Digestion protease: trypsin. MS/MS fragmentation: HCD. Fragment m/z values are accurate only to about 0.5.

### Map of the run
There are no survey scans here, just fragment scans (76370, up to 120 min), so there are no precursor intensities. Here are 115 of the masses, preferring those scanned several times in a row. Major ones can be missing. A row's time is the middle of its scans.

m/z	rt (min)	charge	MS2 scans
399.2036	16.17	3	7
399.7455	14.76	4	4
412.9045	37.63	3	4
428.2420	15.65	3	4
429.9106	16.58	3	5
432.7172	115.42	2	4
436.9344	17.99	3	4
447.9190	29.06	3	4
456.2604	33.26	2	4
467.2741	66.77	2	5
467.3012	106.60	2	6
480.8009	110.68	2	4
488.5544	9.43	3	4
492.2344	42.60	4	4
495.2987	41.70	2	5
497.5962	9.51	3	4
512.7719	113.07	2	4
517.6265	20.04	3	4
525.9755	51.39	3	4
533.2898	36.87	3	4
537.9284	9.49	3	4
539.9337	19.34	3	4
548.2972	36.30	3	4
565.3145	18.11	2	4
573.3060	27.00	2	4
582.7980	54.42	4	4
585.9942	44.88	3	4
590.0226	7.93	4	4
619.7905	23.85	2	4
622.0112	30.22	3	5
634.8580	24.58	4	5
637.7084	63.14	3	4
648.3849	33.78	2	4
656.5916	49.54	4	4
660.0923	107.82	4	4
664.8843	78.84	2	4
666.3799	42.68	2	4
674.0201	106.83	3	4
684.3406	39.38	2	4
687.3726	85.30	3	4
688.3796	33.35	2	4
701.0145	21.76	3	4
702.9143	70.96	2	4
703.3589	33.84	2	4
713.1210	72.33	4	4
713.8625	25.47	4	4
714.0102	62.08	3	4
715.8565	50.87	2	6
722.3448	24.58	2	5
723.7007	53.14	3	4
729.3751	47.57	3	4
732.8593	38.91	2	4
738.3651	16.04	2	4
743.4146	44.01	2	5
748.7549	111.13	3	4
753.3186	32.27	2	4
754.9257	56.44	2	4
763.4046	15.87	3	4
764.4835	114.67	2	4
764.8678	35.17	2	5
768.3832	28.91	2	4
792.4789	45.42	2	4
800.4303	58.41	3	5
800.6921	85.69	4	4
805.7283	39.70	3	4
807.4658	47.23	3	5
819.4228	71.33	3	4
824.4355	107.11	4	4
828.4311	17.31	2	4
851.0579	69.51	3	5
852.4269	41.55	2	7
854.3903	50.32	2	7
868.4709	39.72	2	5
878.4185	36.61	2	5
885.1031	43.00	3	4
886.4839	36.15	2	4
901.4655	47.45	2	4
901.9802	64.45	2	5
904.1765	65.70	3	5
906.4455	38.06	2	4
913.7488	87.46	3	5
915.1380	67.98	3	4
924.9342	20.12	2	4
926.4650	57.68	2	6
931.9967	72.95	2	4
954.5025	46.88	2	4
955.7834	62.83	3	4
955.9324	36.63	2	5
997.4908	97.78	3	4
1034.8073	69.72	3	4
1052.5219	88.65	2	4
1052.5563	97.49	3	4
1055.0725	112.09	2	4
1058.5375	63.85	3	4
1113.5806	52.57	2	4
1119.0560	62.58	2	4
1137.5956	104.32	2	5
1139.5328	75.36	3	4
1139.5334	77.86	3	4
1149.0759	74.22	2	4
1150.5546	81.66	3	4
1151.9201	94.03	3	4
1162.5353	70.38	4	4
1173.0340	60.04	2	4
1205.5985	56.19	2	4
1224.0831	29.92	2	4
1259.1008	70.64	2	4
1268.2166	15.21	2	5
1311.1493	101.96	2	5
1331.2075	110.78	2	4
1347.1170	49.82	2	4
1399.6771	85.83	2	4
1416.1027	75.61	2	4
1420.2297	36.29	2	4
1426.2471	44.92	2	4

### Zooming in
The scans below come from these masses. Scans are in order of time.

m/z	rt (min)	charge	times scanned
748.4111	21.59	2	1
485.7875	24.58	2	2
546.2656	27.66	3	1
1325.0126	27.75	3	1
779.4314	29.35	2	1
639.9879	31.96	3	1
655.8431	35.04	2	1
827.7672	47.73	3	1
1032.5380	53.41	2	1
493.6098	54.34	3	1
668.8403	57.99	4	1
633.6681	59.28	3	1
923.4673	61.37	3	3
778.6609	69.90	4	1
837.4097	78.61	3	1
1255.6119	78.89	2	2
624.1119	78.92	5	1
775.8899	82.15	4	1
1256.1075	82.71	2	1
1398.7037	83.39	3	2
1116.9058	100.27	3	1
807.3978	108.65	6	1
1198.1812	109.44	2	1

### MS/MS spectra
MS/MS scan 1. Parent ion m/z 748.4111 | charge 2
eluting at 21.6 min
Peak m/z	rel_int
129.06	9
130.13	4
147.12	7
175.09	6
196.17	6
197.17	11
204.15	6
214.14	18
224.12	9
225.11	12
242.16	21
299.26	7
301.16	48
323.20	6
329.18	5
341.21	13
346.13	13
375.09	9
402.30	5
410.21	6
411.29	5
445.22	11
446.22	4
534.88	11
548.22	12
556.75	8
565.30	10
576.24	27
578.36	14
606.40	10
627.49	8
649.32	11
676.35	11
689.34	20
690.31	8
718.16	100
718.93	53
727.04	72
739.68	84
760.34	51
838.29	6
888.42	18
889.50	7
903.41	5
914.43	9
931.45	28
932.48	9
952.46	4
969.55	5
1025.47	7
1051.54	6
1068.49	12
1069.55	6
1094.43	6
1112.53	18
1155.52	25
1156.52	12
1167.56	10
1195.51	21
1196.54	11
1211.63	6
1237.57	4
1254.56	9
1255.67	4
Peptide candidates: {"QLVSHK[Carbamyl]AIMVNGR": "90%"}
Annotation: 739.68 -> precursor-H2O^2; 760.34 -> y7; 931.45 -> y8; 576.24 -> y5; 1155.52 -> y10; 242.16 -> b2; 689.34 -> y6; 214.14 -> a2; 578.36 -> y10^2; 341.21 -> b3; 346.13 -> y3; 225.11 -> b2-NH3; 548.22 -> b5-NH3; 1068.49 -> y9; 1156.52 -> y10 13C; 445.22 -> y4; 534.88 -> y9^2; 565.30 -> b5; 914.43 -> y8-NH3; 224.12 -> b2-H2O; 932.48 -> y8 13C; 1254.56 -> y11; 690.31 -> y6 13C; 175.09 -> y1; 323.20 -> b3-H2O; 410.21 -> b4-H2O; 1069.55 -> y9 13C; 329.18 -> y3-NH3; 903.41 -> b8-NH3; 1255.67 -> y11 13C; 446.22 -> y4 13C; 1237.57 -> y11-NH3

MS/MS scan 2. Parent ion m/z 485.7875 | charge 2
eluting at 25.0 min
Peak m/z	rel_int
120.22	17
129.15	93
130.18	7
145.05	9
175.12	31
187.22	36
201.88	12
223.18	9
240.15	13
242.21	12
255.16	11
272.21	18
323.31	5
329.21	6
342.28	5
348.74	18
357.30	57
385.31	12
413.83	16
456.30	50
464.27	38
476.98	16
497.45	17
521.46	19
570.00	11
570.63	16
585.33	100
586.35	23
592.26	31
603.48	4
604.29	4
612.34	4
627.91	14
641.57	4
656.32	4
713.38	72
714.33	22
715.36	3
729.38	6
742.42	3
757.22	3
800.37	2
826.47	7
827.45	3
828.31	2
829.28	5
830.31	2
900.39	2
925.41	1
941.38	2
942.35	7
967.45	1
Peptide candidates: {"QITDKLPR": "90%"}
Annotation: 175.12 -> y1; 586.35 -> b5; 272.21 -> y2; 476.98 -> precursor-H2O^2; 242.21 -> b2; 385.31 -> y3; 255.16 -> y2-NH3; 729.38 -> y6

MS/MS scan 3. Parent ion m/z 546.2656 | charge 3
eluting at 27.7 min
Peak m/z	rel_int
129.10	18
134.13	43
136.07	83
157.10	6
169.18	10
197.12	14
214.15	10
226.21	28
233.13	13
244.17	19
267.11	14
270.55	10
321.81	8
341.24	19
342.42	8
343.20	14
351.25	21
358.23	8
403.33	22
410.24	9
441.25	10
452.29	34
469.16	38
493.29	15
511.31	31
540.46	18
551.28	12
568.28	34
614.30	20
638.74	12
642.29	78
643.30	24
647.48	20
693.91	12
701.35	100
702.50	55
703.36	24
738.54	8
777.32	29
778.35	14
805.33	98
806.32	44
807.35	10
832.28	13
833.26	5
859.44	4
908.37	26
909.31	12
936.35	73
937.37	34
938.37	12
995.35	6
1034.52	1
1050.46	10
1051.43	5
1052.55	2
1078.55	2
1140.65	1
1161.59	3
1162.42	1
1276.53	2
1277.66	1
Peptide candidates: {"GRPVTMYMPKDQVD": "99%"}
Annotation: 701.35 -> y6; 805.33 -> b7; 136.07 -> Y immonium; 642.29 -> b6; 936.35 -> b8; 702.50 -> y6 13C; 806.32 -> b7 13C; 134.13 -> y1; 469.16 -> b8^2 or b12^3; 937.37 -> b8 13C; 511.31 -> b5; 643.30 -> b6 13C; 403.33 -> b7^2; 351.25 -> y6^2; 614.30 -> y10^2 or a6; 540.46 -> precursor-H2O^3; 493.29 -> b5-H2O; 343.20 -> y3-H2O; 197.12 -> b2-NH3; 233.13 -> y2; 832.28 -> y7; 638.74 -> b11^2; 693.91 -> b12-H2O^2; 214.15 -> b2; 410.24 -> b4; 321.81 -> b6^2; 995.35 -> y8; 833.26 -> y7 13C; 1161.59 -> b10; 1276.53 -> b11; 1162.42 -> b10 13C; 1277.66 -> b11 13C

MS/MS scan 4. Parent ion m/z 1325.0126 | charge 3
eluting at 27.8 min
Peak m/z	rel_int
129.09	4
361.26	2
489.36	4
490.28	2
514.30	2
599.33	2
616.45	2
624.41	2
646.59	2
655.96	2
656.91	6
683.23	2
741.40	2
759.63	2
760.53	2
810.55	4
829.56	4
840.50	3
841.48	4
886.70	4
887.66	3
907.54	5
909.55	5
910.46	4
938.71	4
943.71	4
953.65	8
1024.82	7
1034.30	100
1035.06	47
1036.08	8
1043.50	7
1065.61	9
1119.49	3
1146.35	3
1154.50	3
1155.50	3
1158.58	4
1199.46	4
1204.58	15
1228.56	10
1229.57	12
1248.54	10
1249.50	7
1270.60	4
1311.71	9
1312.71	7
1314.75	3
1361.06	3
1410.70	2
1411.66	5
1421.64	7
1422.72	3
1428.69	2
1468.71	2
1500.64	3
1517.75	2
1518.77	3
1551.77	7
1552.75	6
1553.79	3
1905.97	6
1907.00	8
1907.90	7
Peptide candidates: {"QLLPSGRTSPDSAPAPTAASTPHGSAESTANLLLNRTER with an M+1 precursor": "55%"}
Annotation: 1034.30 -> y19^2; 1228.56 -> b26^2; 953.65 -> b20^2; 1907.00 -> b20 13C; 1043.50 -> b22-H2O^2; 1905.97 -> b20; 1410.70 -> y28^2; 655.96 -> b13^2

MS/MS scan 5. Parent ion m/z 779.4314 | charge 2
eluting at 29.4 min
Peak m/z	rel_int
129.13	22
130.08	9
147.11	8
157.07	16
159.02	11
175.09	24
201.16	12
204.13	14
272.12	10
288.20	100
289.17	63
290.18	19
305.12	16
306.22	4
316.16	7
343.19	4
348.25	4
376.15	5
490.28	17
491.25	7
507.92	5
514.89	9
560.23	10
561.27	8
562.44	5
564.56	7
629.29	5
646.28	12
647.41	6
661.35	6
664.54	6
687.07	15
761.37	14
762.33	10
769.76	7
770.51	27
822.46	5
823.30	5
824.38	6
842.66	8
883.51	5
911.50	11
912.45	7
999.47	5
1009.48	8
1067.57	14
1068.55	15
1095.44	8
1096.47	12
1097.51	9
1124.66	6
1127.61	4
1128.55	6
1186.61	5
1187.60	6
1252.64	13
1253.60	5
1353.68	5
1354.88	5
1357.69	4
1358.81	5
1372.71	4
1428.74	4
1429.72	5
Peptide candidates: unidentified

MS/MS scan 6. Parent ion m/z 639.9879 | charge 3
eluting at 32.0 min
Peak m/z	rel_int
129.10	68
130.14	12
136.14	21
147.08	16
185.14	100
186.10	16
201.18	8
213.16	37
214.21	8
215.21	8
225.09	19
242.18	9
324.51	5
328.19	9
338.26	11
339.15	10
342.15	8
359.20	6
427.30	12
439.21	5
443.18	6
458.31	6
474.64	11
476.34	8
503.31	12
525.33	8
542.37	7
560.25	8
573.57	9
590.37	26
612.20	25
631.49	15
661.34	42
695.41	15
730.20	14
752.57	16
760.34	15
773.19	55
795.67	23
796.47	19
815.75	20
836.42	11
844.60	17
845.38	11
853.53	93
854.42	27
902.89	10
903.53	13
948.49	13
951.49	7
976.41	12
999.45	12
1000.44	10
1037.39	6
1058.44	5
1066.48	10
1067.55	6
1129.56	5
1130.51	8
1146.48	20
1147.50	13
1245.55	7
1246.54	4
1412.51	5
Peptide candidates: {"LVDSNGSVFYSRNGQFK": "99%"}
Annotation: 185.14 -> a2; 853.53 -> y15^2; 129.10 -> y1-H2O; 213.16 -> b2; 795.67 -> y14^2; 136.14 -> Y immonium; 1146.48 -> y9; 844.60 -> y15-H2O^2; 147.08 -> y1; 752.57 -> y13^2; 695.41 -> y12^2; 1147.50 -> y9 13C; 999.45 -> y8; 836.42 -> y7; 902.89 -> y16^2; 573.57 -> y9^2; 328.19 -> b3; 1245.55 -> y10; 1129.56 -> y9-NH3; 1246.54 -> y10 13C

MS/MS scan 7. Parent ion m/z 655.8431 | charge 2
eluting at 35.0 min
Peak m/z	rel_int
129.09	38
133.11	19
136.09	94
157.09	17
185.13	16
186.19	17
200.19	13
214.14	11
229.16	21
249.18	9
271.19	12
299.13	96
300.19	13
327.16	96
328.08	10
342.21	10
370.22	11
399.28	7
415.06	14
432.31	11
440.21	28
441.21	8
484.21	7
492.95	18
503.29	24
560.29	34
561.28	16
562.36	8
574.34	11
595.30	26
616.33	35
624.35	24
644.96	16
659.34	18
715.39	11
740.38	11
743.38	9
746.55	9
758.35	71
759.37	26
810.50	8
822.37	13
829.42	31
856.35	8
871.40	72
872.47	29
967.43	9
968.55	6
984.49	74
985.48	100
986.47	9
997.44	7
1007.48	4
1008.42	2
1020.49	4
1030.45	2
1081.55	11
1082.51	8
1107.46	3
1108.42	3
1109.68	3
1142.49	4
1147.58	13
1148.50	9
Peptide candidates: {"YYLLYYREK": "99%"}
Annotation: 299.13 -> a2; 327.16 -> b2; 984.49 -> y7; 871.40 -> y6; 758.35 -> y5; 129.09 -> y1-H2O; 872.47 -> y6 13C; 440.21 -> b3; 595.30 -> y4; 759.37 -> y5 13C; 492.95 -> y7^2; 1147.58 -> y8; 740.38 -> y5-H2O; 432.31 -> y3; 1148.50 -> y8 13C; 441.21 -> b3 13C; 1007.48 -> a7

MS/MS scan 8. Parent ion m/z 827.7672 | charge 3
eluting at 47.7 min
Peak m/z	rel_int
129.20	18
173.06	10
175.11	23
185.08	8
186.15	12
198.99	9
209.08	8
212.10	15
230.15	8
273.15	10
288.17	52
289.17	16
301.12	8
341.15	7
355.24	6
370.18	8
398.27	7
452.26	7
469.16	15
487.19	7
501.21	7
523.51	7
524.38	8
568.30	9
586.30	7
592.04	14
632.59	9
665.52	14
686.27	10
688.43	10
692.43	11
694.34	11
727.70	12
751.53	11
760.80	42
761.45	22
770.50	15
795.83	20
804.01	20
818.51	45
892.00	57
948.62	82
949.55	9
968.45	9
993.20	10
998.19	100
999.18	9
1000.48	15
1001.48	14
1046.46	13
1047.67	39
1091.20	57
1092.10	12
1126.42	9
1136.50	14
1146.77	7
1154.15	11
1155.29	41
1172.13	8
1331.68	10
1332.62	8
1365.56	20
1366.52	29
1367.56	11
Peptide candidates: {"ATGASVVLFDHALSPAQERNLER": "99%"}
Annotation: 998.19 -> y17^2; 948.62 -> y16^2; 1091.20 -> y19^2; 892.00 -> y15^2; 818.51 -> y14^2; 760.80 -> y13^2; 1155.29 -> y21^2; 1047.67 -> y18^2; 175.11 -> y1; 212.10 -> b3-H2O; 469.16 -> b6-H2O; 751.53 -> y20^3; 692.43 -> y12^2; 1154.15 -> b22^2; 173.06 -> b2; 273.15 -> a4; 568.30 -> b7-H2O; 1126.42 -> y20^2; 301.12 -> b4; 370.18 -> b5-H2O; 209.08 -> y3^2; 230.15 -> b3; 586.30 -> b7; 487.19 -> b6

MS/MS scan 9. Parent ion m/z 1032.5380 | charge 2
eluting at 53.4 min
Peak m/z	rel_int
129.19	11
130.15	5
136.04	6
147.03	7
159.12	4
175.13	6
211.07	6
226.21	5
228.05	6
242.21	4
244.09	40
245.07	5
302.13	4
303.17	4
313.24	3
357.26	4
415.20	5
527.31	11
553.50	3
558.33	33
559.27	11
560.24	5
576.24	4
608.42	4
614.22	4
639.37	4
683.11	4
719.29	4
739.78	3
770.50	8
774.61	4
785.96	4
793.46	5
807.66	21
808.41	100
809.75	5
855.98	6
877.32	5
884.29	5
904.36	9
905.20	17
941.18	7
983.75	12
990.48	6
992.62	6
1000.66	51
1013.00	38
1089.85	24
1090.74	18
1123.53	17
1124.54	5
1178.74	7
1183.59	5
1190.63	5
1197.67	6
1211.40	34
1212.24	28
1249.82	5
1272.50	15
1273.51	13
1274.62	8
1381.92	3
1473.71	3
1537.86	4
Peptide candidates: {"RAEAAPAATGGGIPGM[Oxidation]LPWPK": "90%"}
Annotation: 244.09 -> y2; 1123.53 -> b13; 129.19 -> a1; 527.31 -> y4; 147.03 -> y1; 228.05 -> b2; 211.07 -> b2-NH3; 1124.54 -> b13 13C; 159.12 -> W immonium; 357.26 -> b3

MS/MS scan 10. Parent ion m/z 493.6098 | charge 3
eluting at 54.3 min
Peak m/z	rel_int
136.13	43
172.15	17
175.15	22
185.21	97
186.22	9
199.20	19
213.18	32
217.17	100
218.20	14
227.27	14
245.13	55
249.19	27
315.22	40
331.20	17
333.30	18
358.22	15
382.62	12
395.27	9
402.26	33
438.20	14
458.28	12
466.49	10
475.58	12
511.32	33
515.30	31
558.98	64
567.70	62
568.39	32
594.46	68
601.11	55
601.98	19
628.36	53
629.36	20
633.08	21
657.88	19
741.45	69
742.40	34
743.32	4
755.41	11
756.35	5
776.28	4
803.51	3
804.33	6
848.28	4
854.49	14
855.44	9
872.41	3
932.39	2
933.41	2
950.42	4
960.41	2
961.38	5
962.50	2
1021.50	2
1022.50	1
Peptide candidates: {"DVKDAFQKLVSTK": "98%"}
Annotation: 315.22 -> a3; 511.32 -> y9^2; 402.26 -> y7^2; 633.08 -> y11^2; 657.88 -> b12-H2O^2; 172.15 -> b3^2; 475.58 -> y8^2; 458.28 -> b4; 382.62 -> b10^3; 804.33 -> b7; 950.42 -> y8; 803.51 -> y7; 1021.50 -> y9; 933.41 -> y8-NH3; 932.39 -> b8; 1022.50 -> y9 13C

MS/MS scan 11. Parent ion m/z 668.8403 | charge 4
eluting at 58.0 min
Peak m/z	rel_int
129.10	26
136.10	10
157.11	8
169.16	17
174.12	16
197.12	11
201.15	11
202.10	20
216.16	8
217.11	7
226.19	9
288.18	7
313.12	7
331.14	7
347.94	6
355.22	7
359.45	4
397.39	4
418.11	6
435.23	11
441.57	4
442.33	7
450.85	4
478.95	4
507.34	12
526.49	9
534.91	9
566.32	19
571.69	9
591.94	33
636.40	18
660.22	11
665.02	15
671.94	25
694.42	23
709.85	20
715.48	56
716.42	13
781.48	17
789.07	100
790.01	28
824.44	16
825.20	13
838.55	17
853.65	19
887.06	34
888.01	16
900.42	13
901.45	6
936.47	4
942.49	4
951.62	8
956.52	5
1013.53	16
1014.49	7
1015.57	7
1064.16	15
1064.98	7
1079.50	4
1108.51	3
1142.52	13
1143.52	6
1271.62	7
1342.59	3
Peptide candidates: {"NSESKPKEPAFSPEEGYVKMFLR with an M+2 precursor": "99%"}
Annotation: 789.07 -> b21-H2O^3; 694.42 -> y5; 202.10 -> b2; 566.32 -> y4; 636.40 -> y10^2; 174.12 -> a2; 1013.53 -> y8; 900.42 -> b8; 1142.52 -> y9; 507.34 -> y8^2; 435.23 -> y3; 136.10 -> Y immonium; 534.91 -> b10^2 or y13^3; 157.11 -> y1-H2O; 331.14 -> b3; 288.18 -> y2; 1271.62 -> y10; 313.12 -> b3-H2O; 418.11 -> b4; 347.94 -> y5^2; 1143.52 -> y9 13C; 901.45 -> b8 13C; 956.52 -> y7; 450.85 -> b8^2; 478.95 -> y7^2; 397.39 -> y6^2

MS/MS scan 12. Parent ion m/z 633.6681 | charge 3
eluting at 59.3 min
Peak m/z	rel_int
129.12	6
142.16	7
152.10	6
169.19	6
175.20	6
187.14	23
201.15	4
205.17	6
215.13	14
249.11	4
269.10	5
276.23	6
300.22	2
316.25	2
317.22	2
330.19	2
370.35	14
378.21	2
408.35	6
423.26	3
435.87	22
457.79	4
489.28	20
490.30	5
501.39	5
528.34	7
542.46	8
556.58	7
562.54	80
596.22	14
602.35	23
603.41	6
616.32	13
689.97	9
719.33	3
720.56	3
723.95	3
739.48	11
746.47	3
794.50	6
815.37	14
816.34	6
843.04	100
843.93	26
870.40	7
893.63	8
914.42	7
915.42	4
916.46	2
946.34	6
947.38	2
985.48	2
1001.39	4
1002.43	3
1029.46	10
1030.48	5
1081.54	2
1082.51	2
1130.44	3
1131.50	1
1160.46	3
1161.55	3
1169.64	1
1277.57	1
Peptide candidates: {"LTPFDRAIDMHISNLR": "99%"}
Annotation: 843.04 -> y14^2; 562.54 -> y14^3; 602.35 -> y5; 187.14 -> a2; 435.87 -> y7^2; 489.28 -> y4; 370.35 -> y6^2; 596.22 -> y15^3; 215.13 -> b2; 739.48 -> y6; 1029.46 -> b9; 893.63 -> y15^2; 914.42 -> b8; 870.40 -> y7; 175.20 -> y1; 794.50 -> y13^2; 603.41 -> y5 13C; 1030.48 -> b9 13C; 490.30 -> y4 13C; 457.79 -> b8^2; 915.42 -> b8 13C; 1160.46 -> b10; 1081.54 -> y9-NH3; 985.48 -> y8; 1169.64 -> y10

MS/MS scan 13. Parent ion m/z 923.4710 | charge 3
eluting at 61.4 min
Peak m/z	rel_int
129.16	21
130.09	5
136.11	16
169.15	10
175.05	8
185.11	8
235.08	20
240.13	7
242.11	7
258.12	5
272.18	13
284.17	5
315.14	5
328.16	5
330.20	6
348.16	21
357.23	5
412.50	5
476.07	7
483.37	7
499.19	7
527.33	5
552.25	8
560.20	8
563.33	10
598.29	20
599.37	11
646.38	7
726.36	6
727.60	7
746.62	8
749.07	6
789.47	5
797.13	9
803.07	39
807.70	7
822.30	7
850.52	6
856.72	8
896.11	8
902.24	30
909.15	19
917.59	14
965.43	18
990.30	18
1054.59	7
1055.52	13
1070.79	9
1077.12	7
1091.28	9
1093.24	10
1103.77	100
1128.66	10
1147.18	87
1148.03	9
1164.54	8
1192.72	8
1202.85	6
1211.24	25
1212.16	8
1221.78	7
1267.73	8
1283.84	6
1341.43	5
Peptide candidates: {"M[Oxidation]SLKSPEYPDGRDIIVIGNDITYR": "99%"}
Annotation: 1103.77 -> y19^2; 1147.18 -> y20^2; 803.07 -> y14^2; 1211.24 -> y21^2; 348.16 -> b3; 235.08 -> b2; 909.15 -> y16^2; 990.30 -> y17^2; 136.11 -> Y immonium; 917.59 -> precursor-H2O^3; 1055.52 -> y18^2; 563.33 -> b5; 175.05 -> y1; 552.25 -> y4; 1164.54 -> b10; 1267.73 -> y22^2; 330.20 -> b3-H2O; 789.47 -> b7

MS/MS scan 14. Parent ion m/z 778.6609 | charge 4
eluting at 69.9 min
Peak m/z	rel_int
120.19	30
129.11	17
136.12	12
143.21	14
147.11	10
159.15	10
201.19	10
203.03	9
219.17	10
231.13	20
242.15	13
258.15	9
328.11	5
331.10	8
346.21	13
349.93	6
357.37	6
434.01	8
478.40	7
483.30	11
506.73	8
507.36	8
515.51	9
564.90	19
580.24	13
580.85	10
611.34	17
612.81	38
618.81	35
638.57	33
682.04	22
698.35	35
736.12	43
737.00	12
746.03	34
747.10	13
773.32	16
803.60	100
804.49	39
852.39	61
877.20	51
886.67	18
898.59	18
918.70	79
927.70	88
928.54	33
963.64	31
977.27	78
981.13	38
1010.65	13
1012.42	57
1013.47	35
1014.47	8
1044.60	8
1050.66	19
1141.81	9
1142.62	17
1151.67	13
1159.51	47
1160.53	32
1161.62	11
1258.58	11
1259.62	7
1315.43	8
Peptide candidates: {"GRINGRLVYVFSQDFTVFGGSLSGAHAQK": "99%"}
Annotation: 803.60 -> b14^2; 927.70 -> b16^2; 918.70 -> y18^2 or b16-H2O^2; 977.27 -> b17^2; 1012.42 -> y11; 877.20 -> b15^2 or b25^3; 1159.51 -> y12; 618.81 -> b16^3; 698.35 -> y7; 1013.47 -> y11 13C; 746.03 -> b13^2; 638.57 -> b11^2; 1160.53 -> y12 13C; 120.19 -> F immonium; 682.04 -> b12^2; 564.90 -> b10^2; 1050.66 -> b18^2; 898.59 -> y9; 129.11 -> y1-H2O; 611.34 -> y6; 580.24 -> y12^2; 242.15 -> y4^2; 346.21 -> y3; 136.12 -> Y immonium; 483.30 -> y4; 1258.58 -> y13; 147.11 -> y1; 515.51 -> b9^2; 258.15 -> y2-NH3; 434.01 -> b8^2; 1315.43 -> b25^2; 1259.62 -> y13 13C; 478.40 -> y10^2; 349.93 -> y7^2

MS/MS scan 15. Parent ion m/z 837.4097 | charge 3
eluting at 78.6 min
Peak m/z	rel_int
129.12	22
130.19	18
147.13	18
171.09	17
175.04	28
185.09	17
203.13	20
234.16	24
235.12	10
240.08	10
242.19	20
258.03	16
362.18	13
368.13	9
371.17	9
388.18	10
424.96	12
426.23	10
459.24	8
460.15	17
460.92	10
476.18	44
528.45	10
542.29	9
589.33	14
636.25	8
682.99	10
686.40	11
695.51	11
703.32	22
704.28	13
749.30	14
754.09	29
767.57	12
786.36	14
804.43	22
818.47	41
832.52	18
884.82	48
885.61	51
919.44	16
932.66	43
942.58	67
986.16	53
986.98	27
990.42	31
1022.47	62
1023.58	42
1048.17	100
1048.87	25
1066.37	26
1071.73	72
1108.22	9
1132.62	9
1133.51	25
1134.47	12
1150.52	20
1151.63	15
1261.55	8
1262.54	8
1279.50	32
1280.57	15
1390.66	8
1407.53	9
Peptide candidates: {"FSSQGEIVAALQEQGFDNINQSK": "99%"}
Annotation: 1022.47 -> y9; 476.18 -> y4; 1023.58 -> y9 13C; 818.47 -> y7; 1279.50 -> y11; 990.42 -> b10; 1133.51 -> y10-NH3; 234.16 -> y2; 703.32 -> y6; 129.12 -> y1-H2O; 1150.52 -> y10; 147.13 -> y1; 919.44 -> b9; 1280.57 -> y11 13C; 1151.63 -> y10 13C; 589.33 -> y5; 749.30 -> b7; 362.18 -> y3; 1134.47 -> y10-NH3 13C; 686.40 -> y6-NH3; 1407.53 -> y12; 1262.54 -> y11-NH3; 1261.55 -> y11-H2O; 636.25 -> b6; 459.24 -> y4-NH3

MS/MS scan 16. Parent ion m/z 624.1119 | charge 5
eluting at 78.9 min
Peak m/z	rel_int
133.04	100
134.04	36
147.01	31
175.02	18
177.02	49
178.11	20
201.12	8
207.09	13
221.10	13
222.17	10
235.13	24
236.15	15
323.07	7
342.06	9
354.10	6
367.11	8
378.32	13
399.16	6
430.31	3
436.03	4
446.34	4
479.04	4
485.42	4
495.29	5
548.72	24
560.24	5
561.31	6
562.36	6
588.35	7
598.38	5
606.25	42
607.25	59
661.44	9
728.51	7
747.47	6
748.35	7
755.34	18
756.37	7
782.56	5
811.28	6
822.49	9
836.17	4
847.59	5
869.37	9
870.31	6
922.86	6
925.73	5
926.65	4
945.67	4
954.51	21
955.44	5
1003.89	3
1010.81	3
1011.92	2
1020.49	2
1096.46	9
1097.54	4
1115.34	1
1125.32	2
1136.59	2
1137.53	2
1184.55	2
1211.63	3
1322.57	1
Peptide candidates: {"IGLAEEIRHM[Oxidation]FHVAWVDPEDPYKGYK": "90%"}
Annotation: 606.25 -> y10^2; 147.01 -> y1; 548.72 -> y9^2; 755.34 -> y6; 378.32 -> y6^2; 1096.46 -> y9; 367.11 -> y3; 756.37 -> y6 13C; 495.29 -> y4; 1097.54 -> y9 13C; 1211.63 -> y10

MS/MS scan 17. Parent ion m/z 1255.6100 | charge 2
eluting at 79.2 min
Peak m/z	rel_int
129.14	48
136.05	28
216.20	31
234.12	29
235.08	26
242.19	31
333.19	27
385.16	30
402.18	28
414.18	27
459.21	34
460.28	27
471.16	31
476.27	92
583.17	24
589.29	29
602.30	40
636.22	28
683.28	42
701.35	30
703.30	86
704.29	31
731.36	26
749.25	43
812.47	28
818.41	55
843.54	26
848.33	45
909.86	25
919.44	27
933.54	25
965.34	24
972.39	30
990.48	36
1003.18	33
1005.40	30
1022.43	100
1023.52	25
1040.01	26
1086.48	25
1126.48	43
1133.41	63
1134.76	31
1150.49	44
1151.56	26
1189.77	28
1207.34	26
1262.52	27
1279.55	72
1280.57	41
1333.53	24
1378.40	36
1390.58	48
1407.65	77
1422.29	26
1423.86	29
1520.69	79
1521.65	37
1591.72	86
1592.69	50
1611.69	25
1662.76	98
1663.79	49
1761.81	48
The same neutral mass as scan 15, in a different charge state. Recurring here: that scan's y4, y5, y6, y7, y9, y10, y11 and y12.
Peptide candidates: {"FSSQGEIVAALQEQGFDNINQSK": "99%"}
Annotation: 1022.43 -> y9; 1662.76 -> y15; 476.27 -> y4; 1591.72 -> y14; 703.30 -> y6; 1520.69 -> y13; 1407.65 -> y12; 1279.55 -> y11; 818.41 -> y7; 1592.69 -> y14 13C; 1663.79 -> y15 13C; 1761.81 -> y16; 129.14 -> y1-H2O; 848.33 -> b8; 1150.49 -> y10; 749.25 -> b7; 1280.57 -> y11 13C; 1521.65 -> y13 13C; 990.48 -> b10; 459.21 -> y4-NH3; 704.29 -> y6 13C; 972.39 -> b10-H2O; 1005.40 -> y9-NH3; 234.12 -> y2; 589.29 -> y5; 636.22 -> b6; 1262.52 -> y11-NH3; 919.44 -> b9; 731.36 -> b7-H2O; 1151.56 -> y10 13C; 235.08 -> b2; 1023.52 -> y9 13C; 1086.48 -> b11-NH3; 965.34 -> y8

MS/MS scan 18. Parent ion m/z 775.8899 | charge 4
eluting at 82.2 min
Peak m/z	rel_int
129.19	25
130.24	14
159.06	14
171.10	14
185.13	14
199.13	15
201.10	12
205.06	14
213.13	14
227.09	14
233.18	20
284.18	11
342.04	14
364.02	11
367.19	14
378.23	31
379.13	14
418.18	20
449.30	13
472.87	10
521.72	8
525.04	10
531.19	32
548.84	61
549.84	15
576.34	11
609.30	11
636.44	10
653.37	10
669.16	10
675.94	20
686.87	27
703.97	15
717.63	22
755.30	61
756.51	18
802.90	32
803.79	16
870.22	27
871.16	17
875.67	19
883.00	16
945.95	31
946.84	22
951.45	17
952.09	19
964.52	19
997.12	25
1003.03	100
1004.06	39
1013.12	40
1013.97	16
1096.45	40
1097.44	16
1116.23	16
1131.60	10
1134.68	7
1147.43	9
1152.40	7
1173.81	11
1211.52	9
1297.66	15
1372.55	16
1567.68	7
Against scan 16, the neutral mass is about 15.99 Da lighter. Shared peaks include that scan's y3, y6, y6^2, y9, y9^2 and y10.
Peptide candidates: {"IGLAEEIRHMFHVAWVDPEDPYKGYK": "90%"}
Annotation: 1003.03 -> b17^2; 755.30 -> y6; 548.84 -> y9^2; 1096.45 -> y9; 802.90 -> b14^2; 945.95 -> b16^2; 378.23 -> y6^2; 870.22 -> y7; 871.16 -> y7 13C; 1097.44 -> y9 13C; 1116.23 -> b19^2; 1297.66 -> b11; 367.19 -> y3; 159.06 -> W immonium; 171.10 -> b2; 1173.81 -> b20^2; 284.18 -> b3; 669.16 -> b17^3; 1211.52 -> y10; 1567.68 -> y13

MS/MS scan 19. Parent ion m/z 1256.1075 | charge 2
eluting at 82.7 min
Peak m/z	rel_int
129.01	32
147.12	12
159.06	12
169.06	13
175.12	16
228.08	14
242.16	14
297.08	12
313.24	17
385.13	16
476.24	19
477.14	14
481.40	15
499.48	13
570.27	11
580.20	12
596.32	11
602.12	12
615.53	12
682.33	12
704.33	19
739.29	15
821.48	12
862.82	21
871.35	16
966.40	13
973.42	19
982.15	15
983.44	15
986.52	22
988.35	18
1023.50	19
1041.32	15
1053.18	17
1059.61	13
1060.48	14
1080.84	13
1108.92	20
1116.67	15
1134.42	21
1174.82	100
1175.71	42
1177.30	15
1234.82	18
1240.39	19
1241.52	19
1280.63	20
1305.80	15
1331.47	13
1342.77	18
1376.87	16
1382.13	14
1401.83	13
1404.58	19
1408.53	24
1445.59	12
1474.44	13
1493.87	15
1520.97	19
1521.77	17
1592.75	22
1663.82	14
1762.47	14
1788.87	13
Peptide candidates: {"FSSQGEIVAALQEQGFDN[Deamidated]INQSK": "40%", "FSSQGEIVAALQEQGFDNINQ[Deamidated]SK": "25%", "FSSQGEIVAALQEQGFDNIN[Deamidated]QSK": "25%"}
Annotation (best match): 129.01 -> y1-H2O; 1408.53 -> y12; 1592.75 -> y14; 1134.42 -> y10-NH3; 1280.63 -> y11; 476.24 -> y4; 704.33 -> y6; 1023.50 -> y9; 973.42 -> b10-NH3; 1663.82 -> y15; 966.40 -> y8; 147.12 -> y1

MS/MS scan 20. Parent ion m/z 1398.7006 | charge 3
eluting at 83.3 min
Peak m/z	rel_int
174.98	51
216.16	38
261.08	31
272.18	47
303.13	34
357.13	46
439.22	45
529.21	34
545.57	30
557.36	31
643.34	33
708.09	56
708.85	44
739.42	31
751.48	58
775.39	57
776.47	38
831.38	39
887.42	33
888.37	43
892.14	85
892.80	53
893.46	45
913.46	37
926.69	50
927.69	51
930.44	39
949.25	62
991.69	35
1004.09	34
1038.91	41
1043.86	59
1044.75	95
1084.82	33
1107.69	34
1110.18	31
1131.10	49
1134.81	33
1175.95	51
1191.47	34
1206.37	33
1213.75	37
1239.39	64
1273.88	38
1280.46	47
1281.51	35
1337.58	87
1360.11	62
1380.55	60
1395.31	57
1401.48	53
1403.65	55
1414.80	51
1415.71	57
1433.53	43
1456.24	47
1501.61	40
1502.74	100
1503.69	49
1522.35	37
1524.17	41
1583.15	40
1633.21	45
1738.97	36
Peptide candidates: {"ADTSSQGALVFLSKDYEIENQN[Deamidated]PLASPTNTLLGSAKEQR": "40%", "ADTSSQGALVFLSKDYEIENQ[Deamidated]NPLASPTNTLLGSAKEQR": "20%", "ADTSSQGALVFLSKDYEIEN[Deamidated]QNPLASPTNTLLGSAKEQR": "20%"}
Annotation (best match): 1502.74 -> y27^2; 1337.58 -> y24^2; 892.14 -> y17^2 or y24^3; 1395.31 -> y25^2; 775.39 -> y7; 1415.71 -> y13 13C; 174.98 -> y1; 1414.80 -> y13; 1633.21 -> y29^2; 888.37 -> y8; 1501.61 -> y14; 831.38 -> b9; 930.44 -> b10; 1738.97 -> y31^2 or b33^2; 1191.47 -> y22^2; 303.13 -> y2; 1206.37 -> b22^2

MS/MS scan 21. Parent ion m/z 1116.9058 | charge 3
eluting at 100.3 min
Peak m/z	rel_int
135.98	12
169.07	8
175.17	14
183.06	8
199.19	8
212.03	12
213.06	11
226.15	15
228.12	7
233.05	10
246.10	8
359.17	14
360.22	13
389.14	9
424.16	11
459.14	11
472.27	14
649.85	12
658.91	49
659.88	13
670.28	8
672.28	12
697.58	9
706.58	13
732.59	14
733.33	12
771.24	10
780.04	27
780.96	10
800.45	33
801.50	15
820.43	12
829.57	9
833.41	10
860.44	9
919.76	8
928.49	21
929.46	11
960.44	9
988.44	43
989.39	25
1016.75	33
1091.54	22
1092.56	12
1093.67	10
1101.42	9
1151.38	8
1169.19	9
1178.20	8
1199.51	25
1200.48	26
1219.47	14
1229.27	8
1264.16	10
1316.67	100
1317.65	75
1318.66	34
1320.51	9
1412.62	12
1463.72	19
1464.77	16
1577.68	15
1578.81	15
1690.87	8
Peptide candidates: {"FLDEK[Carbamyl]GQQPNPDFVLNFPQYQGASILLAR": "45%", "[Carbamyl]-FLDEKGQQPNPDFVLNFPQYQGASILLAR": "25%"}
Annotation (best match): 1316.67 -> y12; 1317.65 -> y12 13C; 658.91 -> y12^2; 1016.75 -> b17^2; 800.45 -> y8; 1200.48 -> b10; 1091.54 -> y10; 928.49 -> y9; 1463.72 -> y13; 1464.77 -> y13 13C; 801.50 -> y8 13C; 1578.81 -> y14 13C; 1577.68 -> y14; 175.17 -> y1; 732.59 -> y13^2; 359.17 -> y3; 1219.47 -> y11; 472.27 -> y4; 1412.62 -> b12; 672.28 -> y6; 135.98 -> Y immonium; 733.33 -> b6; 1092.56 -> y10 13C; 929.46 -> y9 13C; 233.05 -> a2; 246.10 -> y2; 1690.87 -> y15; 228.12 -> y2-H2O

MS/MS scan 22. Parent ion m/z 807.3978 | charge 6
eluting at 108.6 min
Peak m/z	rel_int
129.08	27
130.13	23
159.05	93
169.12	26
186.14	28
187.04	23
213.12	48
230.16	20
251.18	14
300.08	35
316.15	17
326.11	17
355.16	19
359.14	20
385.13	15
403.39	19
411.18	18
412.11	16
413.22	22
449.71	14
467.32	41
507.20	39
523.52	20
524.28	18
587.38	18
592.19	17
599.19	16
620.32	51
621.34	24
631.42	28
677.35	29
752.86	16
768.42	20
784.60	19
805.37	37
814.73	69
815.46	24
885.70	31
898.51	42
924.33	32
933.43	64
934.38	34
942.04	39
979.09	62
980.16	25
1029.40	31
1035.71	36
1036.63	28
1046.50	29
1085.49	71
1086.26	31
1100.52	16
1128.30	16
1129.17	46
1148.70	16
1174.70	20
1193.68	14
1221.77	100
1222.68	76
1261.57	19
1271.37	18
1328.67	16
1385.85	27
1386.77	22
Peptide candidates: {"HLQQLGQQIQSPDLPAWEDNVGEWIEEMKEEWRHDVEVLK": "99%"}
Annotation: 1221.77 -> y19^2; 159.05 -> W immonium; 1085.49 -> y26^3; 933.43 -> b8; 979.09 -> y15^2; 620.32 -> b5; 467.32 -> b8^2; 507.20 -> b4; 805.37 -> b7; 1035.71 -> b18^2 or y16^2; 934.38 -> b8 13C; 924.33 -> y22^3; 885.70 -> y21^3; 677.35 -> b6; 1046.50 -> b9; 631.42 -> b11^2; 1385.85 -> y22^2 or b24^2; 129.08 -> y1-H2O; 621.34 -> b5 13C; 1174.70 -> b10; 359.14 -> y3; 403.39 -> b7^2; 784.60 -> y12^2; 1261.57 -> b11; 587.38 -> y5; 1271.37 -> y20^2; 251.18 -> b2

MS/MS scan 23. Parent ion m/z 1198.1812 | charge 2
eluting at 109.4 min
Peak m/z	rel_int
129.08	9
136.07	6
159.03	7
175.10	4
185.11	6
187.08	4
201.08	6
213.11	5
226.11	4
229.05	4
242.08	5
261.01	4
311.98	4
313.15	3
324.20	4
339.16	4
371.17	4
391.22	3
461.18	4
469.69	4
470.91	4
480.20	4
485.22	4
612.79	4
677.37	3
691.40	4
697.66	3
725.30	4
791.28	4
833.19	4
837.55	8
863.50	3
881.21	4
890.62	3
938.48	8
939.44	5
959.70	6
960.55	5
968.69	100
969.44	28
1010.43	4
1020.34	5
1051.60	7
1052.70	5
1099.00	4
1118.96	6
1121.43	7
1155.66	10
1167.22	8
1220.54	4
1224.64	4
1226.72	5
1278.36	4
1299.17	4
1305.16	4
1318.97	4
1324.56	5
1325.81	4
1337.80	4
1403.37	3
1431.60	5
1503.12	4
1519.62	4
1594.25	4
Peptide candidates: not identified

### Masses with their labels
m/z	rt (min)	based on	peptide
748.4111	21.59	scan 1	QLVSHK[Carbamyl]AIMVNGR
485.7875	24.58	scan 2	QITDKLPR
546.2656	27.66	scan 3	GRPVTMYMPKDQVD
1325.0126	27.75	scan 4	QLLPSGRTSPDSAPAPTAASTPHGSAESTANLLLNRTER with an M+1 precursor (uncertain)
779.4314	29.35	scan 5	unknown
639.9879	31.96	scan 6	LVDSNGSVFYSRNGQFK
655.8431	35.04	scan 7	YYLLYYREK
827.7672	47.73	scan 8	ATGASVVLFDHALSPAQERNLER
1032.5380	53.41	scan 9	RAEAAPAATGGGIPGM[Oxidation]LPWPK
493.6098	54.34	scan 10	DVKDAFQKLVSTK
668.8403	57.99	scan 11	NSESKPKEPAFSPEEGYVKMFLR with an M+2 precursor
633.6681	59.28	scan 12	LTPFDRAIDMHISNLR
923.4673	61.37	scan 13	M[Oxidation]SLKSPEYPDGRDIIVIGNDITYR
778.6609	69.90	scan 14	GRINGRLVYVFSQDFTVFGGSLSGAHAQK
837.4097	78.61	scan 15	FSSQGEIVAALQEQGFDNINQSK
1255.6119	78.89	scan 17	FSSQGEIVAALQEQGFDNINQSK
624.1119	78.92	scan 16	IGLAEEIRHM[Oxidation]FHVAWVDPEDPYKGYK
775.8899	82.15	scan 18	IGLAEEIRHMFHVAWVDPEDPYKGYK
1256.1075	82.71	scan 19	FSSQGEIVAALQEQGFDN[Deamidated]INQSK (site uncertain)
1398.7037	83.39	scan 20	ADTSSQGALVFLSKDYEIENQN[Deamidated]PLASPTNTLLGSAKEQR (site uncertain)
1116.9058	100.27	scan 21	FLDEK[Carbamyl]GQQPNPDFVLNFPQYQGASILLAR (only a guess)
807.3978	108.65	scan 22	HLQQLGQQIQSPDLPAWEDNVGEWIEEMKEEWRHDVEVLK
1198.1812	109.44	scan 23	unknown